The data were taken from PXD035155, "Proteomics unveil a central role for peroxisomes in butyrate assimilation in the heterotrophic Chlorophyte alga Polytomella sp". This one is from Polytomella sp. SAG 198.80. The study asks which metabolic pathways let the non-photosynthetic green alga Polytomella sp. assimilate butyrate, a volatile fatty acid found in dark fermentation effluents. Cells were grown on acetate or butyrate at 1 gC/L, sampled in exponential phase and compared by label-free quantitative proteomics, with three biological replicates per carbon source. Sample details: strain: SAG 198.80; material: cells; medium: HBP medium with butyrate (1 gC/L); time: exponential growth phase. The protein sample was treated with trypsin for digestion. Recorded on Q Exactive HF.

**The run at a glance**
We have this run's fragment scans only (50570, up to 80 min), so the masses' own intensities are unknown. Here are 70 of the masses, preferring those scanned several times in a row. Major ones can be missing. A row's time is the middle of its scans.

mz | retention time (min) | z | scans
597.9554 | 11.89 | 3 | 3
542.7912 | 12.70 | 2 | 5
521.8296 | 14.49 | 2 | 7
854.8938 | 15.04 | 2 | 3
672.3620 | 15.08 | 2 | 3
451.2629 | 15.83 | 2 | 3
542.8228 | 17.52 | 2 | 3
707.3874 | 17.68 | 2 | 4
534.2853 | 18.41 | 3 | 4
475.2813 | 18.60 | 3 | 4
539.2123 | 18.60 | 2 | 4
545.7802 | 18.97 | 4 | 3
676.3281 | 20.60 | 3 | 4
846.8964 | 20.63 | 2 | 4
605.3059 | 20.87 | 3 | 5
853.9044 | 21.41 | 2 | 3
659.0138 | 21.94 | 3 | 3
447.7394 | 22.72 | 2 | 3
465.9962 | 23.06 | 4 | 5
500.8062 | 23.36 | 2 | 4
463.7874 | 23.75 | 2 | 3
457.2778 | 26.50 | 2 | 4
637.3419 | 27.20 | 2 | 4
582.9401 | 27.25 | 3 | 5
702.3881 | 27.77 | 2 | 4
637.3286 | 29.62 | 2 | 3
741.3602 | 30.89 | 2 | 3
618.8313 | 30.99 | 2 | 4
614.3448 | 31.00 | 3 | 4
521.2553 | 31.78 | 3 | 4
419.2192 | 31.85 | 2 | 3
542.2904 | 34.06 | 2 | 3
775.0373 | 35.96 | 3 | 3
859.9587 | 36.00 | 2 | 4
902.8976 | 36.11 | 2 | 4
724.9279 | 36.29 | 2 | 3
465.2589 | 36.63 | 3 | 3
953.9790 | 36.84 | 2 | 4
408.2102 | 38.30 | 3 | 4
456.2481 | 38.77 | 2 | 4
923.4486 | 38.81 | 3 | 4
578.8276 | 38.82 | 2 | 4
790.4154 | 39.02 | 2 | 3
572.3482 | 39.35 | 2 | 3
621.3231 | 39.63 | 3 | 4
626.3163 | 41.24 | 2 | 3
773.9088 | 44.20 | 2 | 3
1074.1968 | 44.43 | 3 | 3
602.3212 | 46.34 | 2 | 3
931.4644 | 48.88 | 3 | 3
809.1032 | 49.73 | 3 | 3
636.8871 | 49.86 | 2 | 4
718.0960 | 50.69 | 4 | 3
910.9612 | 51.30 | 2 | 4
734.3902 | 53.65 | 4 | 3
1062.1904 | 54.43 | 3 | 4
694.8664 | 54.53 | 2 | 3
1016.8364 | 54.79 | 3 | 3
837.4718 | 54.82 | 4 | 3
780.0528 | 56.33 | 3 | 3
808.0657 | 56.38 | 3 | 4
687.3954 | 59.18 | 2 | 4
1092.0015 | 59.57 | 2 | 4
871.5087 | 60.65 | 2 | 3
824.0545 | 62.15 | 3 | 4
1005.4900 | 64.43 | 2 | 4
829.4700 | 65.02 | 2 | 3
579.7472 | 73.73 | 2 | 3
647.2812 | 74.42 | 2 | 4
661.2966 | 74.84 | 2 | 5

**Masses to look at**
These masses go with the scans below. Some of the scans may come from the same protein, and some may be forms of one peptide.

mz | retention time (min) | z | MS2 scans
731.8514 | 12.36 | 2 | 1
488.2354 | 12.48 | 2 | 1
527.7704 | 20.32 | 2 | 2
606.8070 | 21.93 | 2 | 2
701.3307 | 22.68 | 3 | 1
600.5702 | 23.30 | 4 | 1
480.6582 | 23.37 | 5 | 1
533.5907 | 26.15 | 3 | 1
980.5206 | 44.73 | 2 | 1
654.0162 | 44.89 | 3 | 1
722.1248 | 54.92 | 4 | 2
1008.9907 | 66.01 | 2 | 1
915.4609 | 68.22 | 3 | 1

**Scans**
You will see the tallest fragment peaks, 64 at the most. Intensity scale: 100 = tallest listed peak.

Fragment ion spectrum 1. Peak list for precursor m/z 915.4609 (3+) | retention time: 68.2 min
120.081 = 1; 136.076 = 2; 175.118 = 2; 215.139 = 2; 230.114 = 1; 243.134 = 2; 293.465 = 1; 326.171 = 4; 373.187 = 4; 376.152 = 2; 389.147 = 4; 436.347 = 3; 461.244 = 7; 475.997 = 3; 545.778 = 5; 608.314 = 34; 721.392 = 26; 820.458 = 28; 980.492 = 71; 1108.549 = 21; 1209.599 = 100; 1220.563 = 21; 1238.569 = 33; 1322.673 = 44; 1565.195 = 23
Candidate: LETLC[Carbamidomethyl]DLYETIAITQC[Carbamidomethyl]VIFANTR (0.99)
Annotation:
* 120.081 = Imm-F
* 136.076 = Imm-Y
* 175.118 = y1
* 215.139 = a2
* 230.114 = internal TQ
* 243.134 = b2
* 326.171 = b3-H2O
* 373.187 = y3-NH3
* 389.147 = internal LC[Carbamidomethyl]D
* 461.244 = y4
* 545.778 = y9-H2O^2
* 608.314 = y5
* 721.392 = y6
* 820.458 = y7
* 980.492 = y8
* 1108.549 = y9
* 1209.599 = y10
* 1220.563 = b10-H2O
* 1238.569 = b10
* 1322.673 = y11

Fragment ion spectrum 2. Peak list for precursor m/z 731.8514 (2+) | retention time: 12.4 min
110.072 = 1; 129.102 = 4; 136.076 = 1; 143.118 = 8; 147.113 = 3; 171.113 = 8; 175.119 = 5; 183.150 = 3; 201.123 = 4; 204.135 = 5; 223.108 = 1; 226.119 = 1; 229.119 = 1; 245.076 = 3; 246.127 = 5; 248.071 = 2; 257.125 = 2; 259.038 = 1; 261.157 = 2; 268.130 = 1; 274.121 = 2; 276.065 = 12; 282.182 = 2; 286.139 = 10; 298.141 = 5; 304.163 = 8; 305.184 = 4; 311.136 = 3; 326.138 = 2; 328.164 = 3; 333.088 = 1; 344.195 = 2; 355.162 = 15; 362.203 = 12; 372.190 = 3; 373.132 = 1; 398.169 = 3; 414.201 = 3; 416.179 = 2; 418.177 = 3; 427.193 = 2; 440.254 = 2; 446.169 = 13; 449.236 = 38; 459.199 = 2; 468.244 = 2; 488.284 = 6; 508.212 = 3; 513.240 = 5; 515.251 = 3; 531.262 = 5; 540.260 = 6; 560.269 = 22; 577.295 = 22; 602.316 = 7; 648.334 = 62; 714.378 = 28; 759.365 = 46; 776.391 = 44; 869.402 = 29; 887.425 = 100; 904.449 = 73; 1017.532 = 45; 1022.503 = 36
Candidate: GLDC[Carbamidomethyl]IQQAQSGTGK (0.99)
Annotation:
* 129.102 = y1-H2O
* 143.118 = a2
* 147.113 = y1
* 171.113 = b2
* 201.123 = internal LD-CO
* 204.135 = y2
* 229.119 = internal LD
* 246.127 = internal C[Carbamidomethyl]I-CO
* 248.071 = internal DC[Carbamidomethyl]-CO
* 257.125 = internal QQ
* 268.130 = b3-H2O
* 274.121 = internal C[Carbamidomethyl]I
* 276.065 = internal DC[Carbamidomethyl]
* 286.139 = b3
* 305.184 = y3
* 328.164 = internal QQA
* 344.195 = y4-H2O
* 362.203 = y4
* 418.177 = a4
* 446.169 = b4
* 449.236 = y5
* 560.269 = y6-NH3
* 577.295 = y6
* 648.334 = y7
* 759.365 = y8-NH3
* 776.391 = y8
* 887.425 = y9-NH3
* 904.449 = y9
* 1017.532 = y10

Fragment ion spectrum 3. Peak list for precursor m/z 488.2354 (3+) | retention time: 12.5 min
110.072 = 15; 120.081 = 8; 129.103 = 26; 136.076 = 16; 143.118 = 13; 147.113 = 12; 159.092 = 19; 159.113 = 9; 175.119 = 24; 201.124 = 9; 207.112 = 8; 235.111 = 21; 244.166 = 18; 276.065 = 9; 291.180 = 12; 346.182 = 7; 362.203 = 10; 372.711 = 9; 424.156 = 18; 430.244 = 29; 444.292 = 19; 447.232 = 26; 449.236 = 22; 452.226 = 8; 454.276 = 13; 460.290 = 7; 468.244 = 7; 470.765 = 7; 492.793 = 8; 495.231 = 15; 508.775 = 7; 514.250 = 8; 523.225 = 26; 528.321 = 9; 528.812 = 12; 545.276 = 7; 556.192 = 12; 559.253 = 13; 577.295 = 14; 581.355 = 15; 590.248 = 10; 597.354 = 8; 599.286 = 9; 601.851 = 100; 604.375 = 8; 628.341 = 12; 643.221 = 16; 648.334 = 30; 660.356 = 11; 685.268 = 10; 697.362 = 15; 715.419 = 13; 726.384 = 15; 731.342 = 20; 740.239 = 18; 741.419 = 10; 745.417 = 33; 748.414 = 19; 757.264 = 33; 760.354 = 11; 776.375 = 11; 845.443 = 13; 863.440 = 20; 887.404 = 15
Same neutral mass as scan 2, in a different charge state and at about the same time. Recurring here: that scan's y1, y4, y5, y6, y7 and y8.
Candidate: GLDC[Carbamidomethyl]IQQAQSGTGK (0.90)
Annotation:
* 129.103 = y1-H2O
* 143.118 = a2
* 147.113 = y1
* 362.203 = y4
* 449.236 = y5
* 559.253 = b5
* 577.295 = y6
* 648.334 = y7
* 776.375 = y8

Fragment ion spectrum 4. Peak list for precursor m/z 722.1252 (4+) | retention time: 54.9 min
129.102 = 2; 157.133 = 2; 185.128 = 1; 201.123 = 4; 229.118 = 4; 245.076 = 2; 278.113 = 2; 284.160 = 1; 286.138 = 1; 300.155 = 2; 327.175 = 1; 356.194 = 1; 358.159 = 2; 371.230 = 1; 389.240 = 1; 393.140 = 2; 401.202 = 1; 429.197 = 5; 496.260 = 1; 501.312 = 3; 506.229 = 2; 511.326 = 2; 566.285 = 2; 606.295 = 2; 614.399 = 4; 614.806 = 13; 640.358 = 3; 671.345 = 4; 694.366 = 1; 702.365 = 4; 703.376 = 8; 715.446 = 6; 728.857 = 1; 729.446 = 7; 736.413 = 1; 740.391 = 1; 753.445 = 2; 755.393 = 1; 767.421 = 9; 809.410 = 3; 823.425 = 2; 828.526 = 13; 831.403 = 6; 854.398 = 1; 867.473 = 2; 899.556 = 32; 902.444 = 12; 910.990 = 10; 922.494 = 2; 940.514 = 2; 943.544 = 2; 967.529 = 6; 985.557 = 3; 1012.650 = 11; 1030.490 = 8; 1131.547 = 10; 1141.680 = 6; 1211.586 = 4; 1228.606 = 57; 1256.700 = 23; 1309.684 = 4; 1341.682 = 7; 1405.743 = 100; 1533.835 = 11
Candidate: GIDVQQVSLVINYDLPTQAENYLHR (0.90)
Annotation:
* 201.123 = internal SL
* 229.118 = internal ID
* 278.113 = internal NY
* 286.138 = b3
* 356.194 = internal VQQ
* 393.140 = internal NYD
* 566.285 = y9^2
* 606.295 = y10-NH3^2
* 614.806 = y10^2
* 671.345 = y11^2
* 702.365 = y5
* 728.857 = y12^2
* 740.391 = b7
* 809.410 = b8-H2O
* 831.403 = y6
* 902.444 = y7
* 922.494 = b9-H2O
* 940.514 = b9
* 1030.490 = y8
* 1131.547 = y9
* 1211.586 = y10-NH3
* 1228.606 = y10
* 1341.682 = y11

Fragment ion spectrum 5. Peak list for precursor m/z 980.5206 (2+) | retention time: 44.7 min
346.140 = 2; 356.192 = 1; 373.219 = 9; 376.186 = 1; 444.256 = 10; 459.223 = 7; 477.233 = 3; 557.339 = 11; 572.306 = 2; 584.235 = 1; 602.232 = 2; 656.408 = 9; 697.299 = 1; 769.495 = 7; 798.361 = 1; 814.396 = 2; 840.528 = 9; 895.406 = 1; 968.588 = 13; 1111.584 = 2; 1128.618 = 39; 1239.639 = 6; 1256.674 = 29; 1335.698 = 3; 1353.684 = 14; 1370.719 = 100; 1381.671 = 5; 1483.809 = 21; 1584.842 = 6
Candidate: LDFTINQC[Carbamidomethyl]QALVLAPTR (0.99)
Annotation:
* 356.192 = y3-NH3
* 373.219 = y3
* 376.186 = b3
* 444.256 = y4
* 459.223 = b4-H2O
* 477.233 = b4
* 557.339 = y5
* 572.306 = b5-H2O
* 656.408 = y6
* 769.495 = y7
* 840.528 = y8
* 968.588 = y9
* 1111.584 = y10-NH3
* 1128.618 = y10
* 1239.639 = y11-NH3
* 1256.674 = y11
* 1353.684 = y12-NH3
* 1370.719 = y12
* 1483.809 = y13
* 1584.842 = y14

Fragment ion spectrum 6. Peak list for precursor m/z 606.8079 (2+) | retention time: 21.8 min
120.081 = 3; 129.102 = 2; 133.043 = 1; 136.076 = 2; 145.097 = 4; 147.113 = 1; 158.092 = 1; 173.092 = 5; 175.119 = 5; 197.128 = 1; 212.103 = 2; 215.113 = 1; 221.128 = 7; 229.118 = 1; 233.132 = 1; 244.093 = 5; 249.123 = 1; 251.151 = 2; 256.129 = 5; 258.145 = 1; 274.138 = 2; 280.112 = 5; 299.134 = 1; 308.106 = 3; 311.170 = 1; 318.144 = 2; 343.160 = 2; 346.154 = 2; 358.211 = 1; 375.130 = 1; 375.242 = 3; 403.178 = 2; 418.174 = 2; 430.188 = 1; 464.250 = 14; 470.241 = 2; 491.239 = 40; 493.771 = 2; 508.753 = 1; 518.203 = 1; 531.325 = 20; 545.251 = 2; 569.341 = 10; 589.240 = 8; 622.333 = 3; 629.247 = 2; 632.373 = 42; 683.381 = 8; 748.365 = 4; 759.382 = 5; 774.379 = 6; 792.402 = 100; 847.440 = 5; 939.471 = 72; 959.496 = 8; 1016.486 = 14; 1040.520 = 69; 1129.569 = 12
Candidate: TATFC[Carbamidomethyl]TGVLSR (0.99)
Annotation:
* 120.081 = Imm-F
* 133.043 = Imm-C(cam)
* 145.097 = a2
* 158.092 = y1-NH3
* 173.092 = b2
* 175.119 = y1
* 221.128 = internal TF-CO
* 249.123 = internal TF
* 256.129 = b3-H2O
* 258.145 = internal TGV
* 274.138 = b3
* 280.112 = internal FC[Carbamidomethyl]-CO
* 308.106 = internal FC[Carbamidomethyl]
* 358.211 = y3-NH3
* 418.174 = internal C[Carbamidomethyl]TGV
* 470.241 = y8^2
* 531.325 = y5
* 632.373 = y6
* 792.402 = y7
* 939.471 = y8
* 1040.520 = y9

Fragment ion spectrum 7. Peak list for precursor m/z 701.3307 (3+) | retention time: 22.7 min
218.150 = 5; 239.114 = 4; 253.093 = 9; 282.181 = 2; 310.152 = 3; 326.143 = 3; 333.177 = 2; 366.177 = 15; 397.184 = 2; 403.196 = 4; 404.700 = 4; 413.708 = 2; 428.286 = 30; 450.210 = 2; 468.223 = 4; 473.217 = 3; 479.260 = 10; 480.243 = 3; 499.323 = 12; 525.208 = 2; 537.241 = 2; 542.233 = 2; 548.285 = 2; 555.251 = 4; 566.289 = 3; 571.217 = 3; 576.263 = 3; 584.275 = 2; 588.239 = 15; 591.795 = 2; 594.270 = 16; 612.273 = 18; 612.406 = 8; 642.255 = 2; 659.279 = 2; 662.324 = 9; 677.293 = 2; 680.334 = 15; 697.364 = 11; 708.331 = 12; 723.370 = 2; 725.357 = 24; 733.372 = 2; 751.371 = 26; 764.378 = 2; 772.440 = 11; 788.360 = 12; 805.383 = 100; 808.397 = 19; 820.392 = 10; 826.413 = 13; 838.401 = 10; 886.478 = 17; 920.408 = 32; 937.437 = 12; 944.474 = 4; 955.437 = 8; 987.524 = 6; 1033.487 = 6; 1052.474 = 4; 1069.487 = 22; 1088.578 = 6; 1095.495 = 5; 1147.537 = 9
Candidate: THASASGLTENLDPNNFDAK (0.99)
Annotation:
* 218.150 = y2
* 239.114 = b2
* 310.152 = b3
* 326.143 = internal PNN
* 333.177 = y3
* 397.184 = b4
* 403.196 = y7^2
* 404.700 = b9-H2O^2
* 413.708 = b9^2
* 450.210 = b5-H2O
* 468.223 = b5
* 473.217 = internal PNNF
* 480.243 = y4
* 537.241 = b6-H2O
* 555.251 = b6
* 584.275 = a7
* 588.239 = internal PNNFD
* 591.795 = b12^2
* 594.270 = b7-H2O
* 612.273 = b7
* 659.279 = internal PNNFDA
* 697.364 = a8
* 708.331 = y6
* 725.357 = b8
* 788.360 = y7-NH3
* 805.383 = y7
* 808.397 = b9-H2O
* 826.413 = b9
* 920.408 = y8
* 937.437 = b10-H2O
* 955.437 = b10
* 1033.487 = y9
* 1052.474 = b11-NH3
* 1069.487 = b11
* 1147.537 = y10

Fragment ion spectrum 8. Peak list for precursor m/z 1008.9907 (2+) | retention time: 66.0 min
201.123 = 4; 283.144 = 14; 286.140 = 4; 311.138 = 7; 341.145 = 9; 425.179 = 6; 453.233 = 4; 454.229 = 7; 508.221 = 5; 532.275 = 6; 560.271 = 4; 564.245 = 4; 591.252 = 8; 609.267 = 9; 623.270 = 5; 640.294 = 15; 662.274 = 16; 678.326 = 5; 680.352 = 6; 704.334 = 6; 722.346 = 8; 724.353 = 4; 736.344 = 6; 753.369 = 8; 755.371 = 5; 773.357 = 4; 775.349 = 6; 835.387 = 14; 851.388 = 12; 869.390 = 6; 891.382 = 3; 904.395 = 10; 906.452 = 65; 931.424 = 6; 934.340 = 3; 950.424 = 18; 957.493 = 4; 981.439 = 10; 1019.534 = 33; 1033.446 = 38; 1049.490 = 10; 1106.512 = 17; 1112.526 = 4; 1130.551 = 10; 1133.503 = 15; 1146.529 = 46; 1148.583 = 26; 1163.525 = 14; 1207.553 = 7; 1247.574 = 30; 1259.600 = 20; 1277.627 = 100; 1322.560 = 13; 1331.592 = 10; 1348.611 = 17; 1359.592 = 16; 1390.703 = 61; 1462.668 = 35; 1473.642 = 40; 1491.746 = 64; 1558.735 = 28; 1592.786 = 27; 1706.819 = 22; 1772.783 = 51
Candidate: FYNTTIEELPENIADLI + a sodium ion in place of a proton (+21.982 Da) (site open) (0.90)
Annotation:
* 283.144 = a2
* 311.138 = b2
* 341.145 = internal PEN
* 425.179 = b3
* 453.233 = y4
* 454.229 = internal LPEN
* 508.221 = b4-H2O
* 609.267 = b5-H2O
* 662.274 = internal PENIAD[Cation:Na]
* 680.352 = y6
* 722.346 = b6-H2O
* 851.388 = b7-H2O
* 869.390 = b7
* 906.452 = y8
* 981.439 = b8-NH3
* 1019.534 = y9
* 1130.551 = y10-H2O
* 1148.583 = y10
* 1259.600 = y11-H2O
* 1277.627 = y11
* 1390.703 = y12
* 1491.746 = y13
* 1592.786 = y14
* 1706.819 = y15
* 1772.783 = b15

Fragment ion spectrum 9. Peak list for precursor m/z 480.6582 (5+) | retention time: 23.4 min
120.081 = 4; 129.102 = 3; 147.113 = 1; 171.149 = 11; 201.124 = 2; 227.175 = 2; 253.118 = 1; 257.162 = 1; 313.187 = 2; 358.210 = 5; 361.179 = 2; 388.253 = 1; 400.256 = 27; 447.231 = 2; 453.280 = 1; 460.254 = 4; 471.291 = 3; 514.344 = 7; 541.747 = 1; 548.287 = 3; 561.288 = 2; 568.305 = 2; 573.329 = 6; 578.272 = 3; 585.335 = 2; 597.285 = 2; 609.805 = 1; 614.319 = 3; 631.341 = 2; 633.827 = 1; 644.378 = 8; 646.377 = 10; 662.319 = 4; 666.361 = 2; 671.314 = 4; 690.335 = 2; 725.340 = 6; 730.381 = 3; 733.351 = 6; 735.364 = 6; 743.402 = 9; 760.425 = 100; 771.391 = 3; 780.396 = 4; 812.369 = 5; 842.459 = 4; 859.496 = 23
Candidate: KGTAINFVVKEDESHLQDIQK (0.90)
Annotation:
* 120.081 = Imm-F
* 129.102 = y1-H2O
* 147.113 = y1
* 257.162 = y2-H2O
* 358.210 = b4
* 388.253 = y3
* 453.280 = b5-H2O
* 471.291 = b5
* 568.305 = b6-NH3
* 585.335 = b6
* 614.319 = y5-NH3
* 631.341 = y5
* 662.319 = y11-H2O^2
* 671.314 = y11^2
* 735.364 = y12^2

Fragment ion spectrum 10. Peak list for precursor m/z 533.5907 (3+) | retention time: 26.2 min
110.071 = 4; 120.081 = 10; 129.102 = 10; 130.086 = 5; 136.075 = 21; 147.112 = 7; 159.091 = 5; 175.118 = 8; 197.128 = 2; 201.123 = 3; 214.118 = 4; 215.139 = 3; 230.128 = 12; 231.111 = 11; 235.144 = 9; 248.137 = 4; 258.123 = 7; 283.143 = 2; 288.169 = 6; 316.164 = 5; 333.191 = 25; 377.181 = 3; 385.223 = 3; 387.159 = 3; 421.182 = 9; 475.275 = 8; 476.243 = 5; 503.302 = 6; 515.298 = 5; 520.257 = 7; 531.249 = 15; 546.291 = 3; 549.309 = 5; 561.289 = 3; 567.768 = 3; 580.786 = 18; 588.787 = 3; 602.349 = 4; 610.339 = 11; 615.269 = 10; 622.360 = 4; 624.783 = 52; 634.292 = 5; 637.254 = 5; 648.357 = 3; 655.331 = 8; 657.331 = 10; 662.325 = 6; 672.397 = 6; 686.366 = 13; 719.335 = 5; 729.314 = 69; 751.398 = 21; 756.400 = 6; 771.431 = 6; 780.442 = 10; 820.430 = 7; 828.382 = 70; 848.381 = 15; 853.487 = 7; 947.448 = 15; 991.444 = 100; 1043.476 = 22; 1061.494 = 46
Candidate: QFYVNVERDDWK (0.99)
Annotation:
* 120.081 = Imm-F
* 129.102 = y1-H2O
* 130.086 = y1-NH3
* 136.075 = Imm-Y
* 147.112 = y1
* 159.091 = Imm-W
* 248.137 = a2
* 258.123 = b2-H2O
* 316.164 = y2-NH3
* 333.191 = y2
* 377.181 = internal YVN
* 387.159 = internal RDD
* 421.182 = b3-H2O
* 520.257 = b4-H2O
* 531.249 = y8^2
* 567.768 = b9-NH3^2
* 580.786 = y9^2
* 624.783 = b10-H2O^2
* 634.292 = b5-H2O
* 662.325 = y10^2
* 719.335 = y5
* 848.381 = y6
* 947.448 = y7
* 1043.476 = y8-H2O
* 1061.494 = y8

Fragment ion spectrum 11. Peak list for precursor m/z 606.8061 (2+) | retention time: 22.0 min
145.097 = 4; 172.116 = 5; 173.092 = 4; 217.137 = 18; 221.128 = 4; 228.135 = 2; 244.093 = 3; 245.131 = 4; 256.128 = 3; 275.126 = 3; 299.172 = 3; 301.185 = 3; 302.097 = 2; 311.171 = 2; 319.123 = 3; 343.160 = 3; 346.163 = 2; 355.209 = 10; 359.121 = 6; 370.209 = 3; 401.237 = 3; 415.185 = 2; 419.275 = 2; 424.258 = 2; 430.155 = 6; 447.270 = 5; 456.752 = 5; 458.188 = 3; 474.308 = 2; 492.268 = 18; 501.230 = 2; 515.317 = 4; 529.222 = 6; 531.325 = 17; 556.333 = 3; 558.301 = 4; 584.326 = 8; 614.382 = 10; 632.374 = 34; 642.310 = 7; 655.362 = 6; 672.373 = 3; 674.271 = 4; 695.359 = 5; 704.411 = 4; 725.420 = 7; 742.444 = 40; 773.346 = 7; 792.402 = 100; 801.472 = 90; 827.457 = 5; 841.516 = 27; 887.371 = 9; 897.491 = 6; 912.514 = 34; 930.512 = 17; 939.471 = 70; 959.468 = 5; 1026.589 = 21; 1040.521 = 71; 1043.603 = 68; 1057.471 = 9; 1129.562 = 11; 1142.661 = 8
Same precursor as scan 6 and at about the same time. Shared peaks include that scan's b2, y5, y6, y7, y8 and y9.
Candidate: TATFC[Carbamidomethyl]TGVLSR (0.99)
Annotation:
* 145.097 = a2
* 173.092 = b2
* 256.128 = b3-H2O
* 474.308 = y4
* 531.325 = y5
* 632.374 = y6
* 792.402 = y7
* 939.471 = y8
* 1040.521 = y9
Probably co-isolated: LANAVQVTLGPK [z=2] - b3 299.172, y3 301.185, b4 370.209, y5 515.317, y7 742.444, y8 841.516, y10 1026.589

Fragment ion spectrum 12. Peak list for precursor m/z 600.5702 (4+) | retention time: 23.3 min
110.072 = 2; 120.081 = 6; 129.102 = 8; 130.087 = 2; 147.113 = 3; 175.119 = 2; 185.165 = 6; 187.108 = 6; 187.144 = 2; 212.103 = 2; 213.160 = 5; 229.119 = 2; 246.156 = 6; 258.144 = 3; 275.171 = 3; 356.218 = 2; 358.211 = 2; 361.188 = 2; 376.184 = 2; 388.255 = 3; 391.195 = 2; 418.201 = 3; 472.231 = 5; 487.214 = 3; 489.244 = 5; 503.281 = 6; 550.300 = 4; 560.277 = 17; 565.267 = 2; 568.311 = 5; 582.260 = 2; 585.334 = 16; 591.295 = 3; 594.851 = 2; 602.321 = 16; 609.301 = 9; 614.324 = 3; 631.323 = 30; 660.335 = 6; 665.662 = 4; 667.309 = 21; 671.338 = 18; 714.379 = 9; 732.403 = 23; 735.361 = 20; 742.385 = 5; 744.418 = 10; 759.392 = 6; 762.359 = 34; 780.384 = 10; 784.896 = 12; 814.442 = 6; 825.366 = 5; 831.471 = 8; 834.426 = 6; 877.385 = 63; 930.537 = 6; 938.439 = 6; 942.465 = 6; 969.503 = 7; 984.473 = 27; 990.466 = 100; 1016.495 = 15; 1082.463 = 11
The same neutral mass as scan 9, in a different charge state and at about the same time. Recurring here: that scan's b4, b6, y1, y3 and y12^2.
Candidate: KGTAINFVVKEDESHLQDIQK (0.99)
Annotation:
* 110.072 = Imm-H
* 120.081 = Imm-F
* 129.102 = y1-H2O
* 130.087 = y1-NH3
* 147.113 = y1
* 258.144 = y2-NH3
* 275.171 = y2
* 358.211 = b4
* 361.188 = internal NFV
* 388.255 = y3
* 503.281 = y4
* 568.311 = b6-NH3
* 585.334 = b6
* 671.338 = b18^3
* 732.403 = b7
* 735.361 = y12^2
* 744.418 = y6
* 784.896 = y13^2
* 814.442 = b8-NH3
* 831.471 = b8
* 834.426 = y14^2
* 930.537 = b9

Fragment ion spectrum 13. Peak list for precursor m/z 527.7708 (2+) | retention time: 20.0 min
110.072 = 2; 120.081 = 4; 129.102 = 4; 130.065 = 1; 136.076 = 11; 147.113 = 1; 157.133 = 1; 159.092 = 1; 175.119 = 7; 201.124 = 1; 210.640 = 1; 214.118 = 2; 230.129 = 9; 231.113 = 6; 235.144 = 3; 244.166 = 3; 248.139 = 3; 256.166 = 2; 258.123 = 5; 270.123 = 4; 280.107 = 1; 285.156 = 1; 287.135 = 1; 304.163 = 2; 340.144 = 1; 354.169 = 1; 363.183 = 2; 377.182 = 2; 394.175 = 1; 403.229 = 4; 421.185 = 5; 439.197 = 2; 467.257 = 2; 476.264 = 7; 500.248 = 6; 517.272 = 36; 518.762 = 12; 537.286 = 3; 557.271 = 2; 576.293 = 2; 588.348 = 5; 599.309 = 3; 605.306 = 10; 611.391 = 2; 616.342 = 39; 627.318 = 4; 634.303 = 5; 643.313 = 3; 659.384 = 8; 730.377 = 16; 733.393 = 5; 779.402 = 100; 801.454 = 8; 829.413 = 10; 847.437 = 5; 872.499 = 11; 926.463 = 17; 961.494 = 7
Compared with scan 10, this peptide measures about 544.22 Da lighter. Moved by the same mass: scan 10's y6 to 304.163 (y2 here), y7 to 403.229 (y3 here), y8 to 517.272 (y4 here).
Candidate: QFYVNVER (0.99)
Annotation:
* 120.081 = Imm-F
* 136.076 = Imm-Y
* 175.119 = y1
* 214.118 = internal VN
* 248.139 = a2
* 258.123 = b2-H2O
* 287.135 = y2-NH3
* 304.163 = y2
* 377.182 = internal YVN
* 403.229 = y3
* 421.185 = b3-H2O
* 439.197 = b3
* 500.248 = y4-NH3
* 517.272 = y4
* 518.762 = precursor-H2O^2
* 599.309 = y5-NH3
* 616.342 = y5
* 634.303 = b5-H2O
* 779.402 = y6
* 926.463 = y7

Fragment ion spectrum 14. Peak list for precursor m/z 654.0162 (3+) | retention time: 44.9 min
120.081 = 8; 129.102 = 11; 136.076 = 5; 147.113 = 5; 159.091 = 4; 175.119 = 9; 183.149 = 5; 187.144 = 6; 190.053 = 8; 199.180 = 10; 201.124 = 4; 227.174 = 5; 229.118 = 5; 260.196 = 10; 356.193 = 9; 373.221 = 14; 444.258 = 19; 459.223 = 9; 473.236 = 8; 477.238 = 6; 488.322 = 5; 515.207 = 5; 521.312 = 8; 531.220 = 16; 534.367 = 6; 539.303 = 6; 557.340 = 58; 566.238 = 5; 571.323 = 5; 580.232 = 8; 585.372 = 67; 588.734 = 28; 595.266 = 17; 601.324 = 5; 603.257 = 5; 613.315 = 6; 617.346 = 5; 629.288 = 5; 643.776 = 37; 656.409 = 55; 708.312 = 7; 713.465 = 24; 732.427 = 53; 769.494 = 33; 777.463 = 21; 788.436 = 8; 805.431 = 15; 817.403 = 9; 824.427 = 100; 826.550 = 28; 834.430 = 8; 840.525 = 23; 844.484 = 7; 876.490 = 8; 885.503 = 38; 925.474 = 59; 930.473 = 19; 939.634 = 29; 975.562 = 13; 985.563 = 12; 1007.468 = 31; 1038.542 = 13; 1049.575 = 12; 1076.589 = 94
Same neutral mass as scan 5, at another charge and at about the same time. Recurring here: that scan's b4, y3, y4, y5, y6, y7 and y8.
Candidate: LDFTINQC[Carbamidomethyl]QALVLAPTR (0.99)
Annotation:
* 120.081 = Imm-F
* 175.119 = y1
* 201.124 = a2
* 229.118 = b2
* 356.193 = y3-NH3
* 373.221 = y3
* 444.258 = y4
* 459.223 = b4-H2O
* 477.238 = b4
* 557.340 = y5
* 656.409 = y6
* 769.494 = y7
* 840.525 = y8

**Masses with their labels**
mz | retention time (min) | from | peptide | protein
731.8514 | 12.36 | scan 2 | GLDC[Carbamidomethyl]IQQAQSGTGK | RNA helicase (A0A7S0VIB7)
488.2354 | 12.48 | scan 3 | GLDC[Carbamidomethyl]IQQAQSGTGK | RNA helicase (A0A7S0VIB7)
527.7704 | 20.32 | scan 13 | QFYVNVER | RNA helicase (A0A7S0VIB7)
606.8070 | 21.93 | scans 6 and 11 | TATFC[Carbamidomethyl]TGVLSR | RNA helicase (A0A7S0VIB7)
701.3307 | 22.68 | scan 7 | THASASGLTENLDPNNFDAK | RNA helicase (A0A7S0VIB7)
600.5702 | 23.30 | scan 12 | KGTAINFVVKEDESHLQDIQK | RNA helicase (A0A7S0VIB7)
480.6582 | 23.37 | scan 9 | KGTAINFVVKEDESHLQDIQK | RNA helicase (A0A7S0VIB7)
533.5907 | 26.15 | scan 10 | QFYVNVERDDWK | RNA helicase (A0A7S0VIB7)
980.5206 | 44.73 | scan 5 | LDFTINQC[Carbamidomethyl]QALVLAPTR | RNA helicase (A0A7S0VIB7)
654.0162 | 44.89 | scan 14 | LDFTINQC[Carbamidomethyl]QALVLAPTR | RNA helicase (A0A7S0VIB7)
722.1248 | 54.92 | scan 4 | GIDVQQVSLVINYDLPTQAENYLHR | RNA helicase (A0A7S0VIB7)
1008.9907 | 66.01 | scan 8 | FYNTTIEELPENIADLI and a sodium ion in place of a proton (+21.982 Da), position not fixed by the fragments | RNA helicase (A0A7S0VIB7)
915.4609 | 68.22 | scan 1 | LETLC[Carbamidomethyl]DLYETIAITQC[Carbamidomethyl]VIFANTR | RNA helicase (A0A7S0VIB7)

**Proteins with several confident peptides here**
- Scans 1, 2, 3, 4, 5, 6, 7, 8, 9, 10, 11, 12, 13 and 14: 10 peptides of RNA helicase (PPAR00522_LOCUS20516, A0A7S0VIB7, Polytomella parva). These scans cover residues 10-29, 86-127, 264-298, 351-375 and 385-422 of its 422 residues.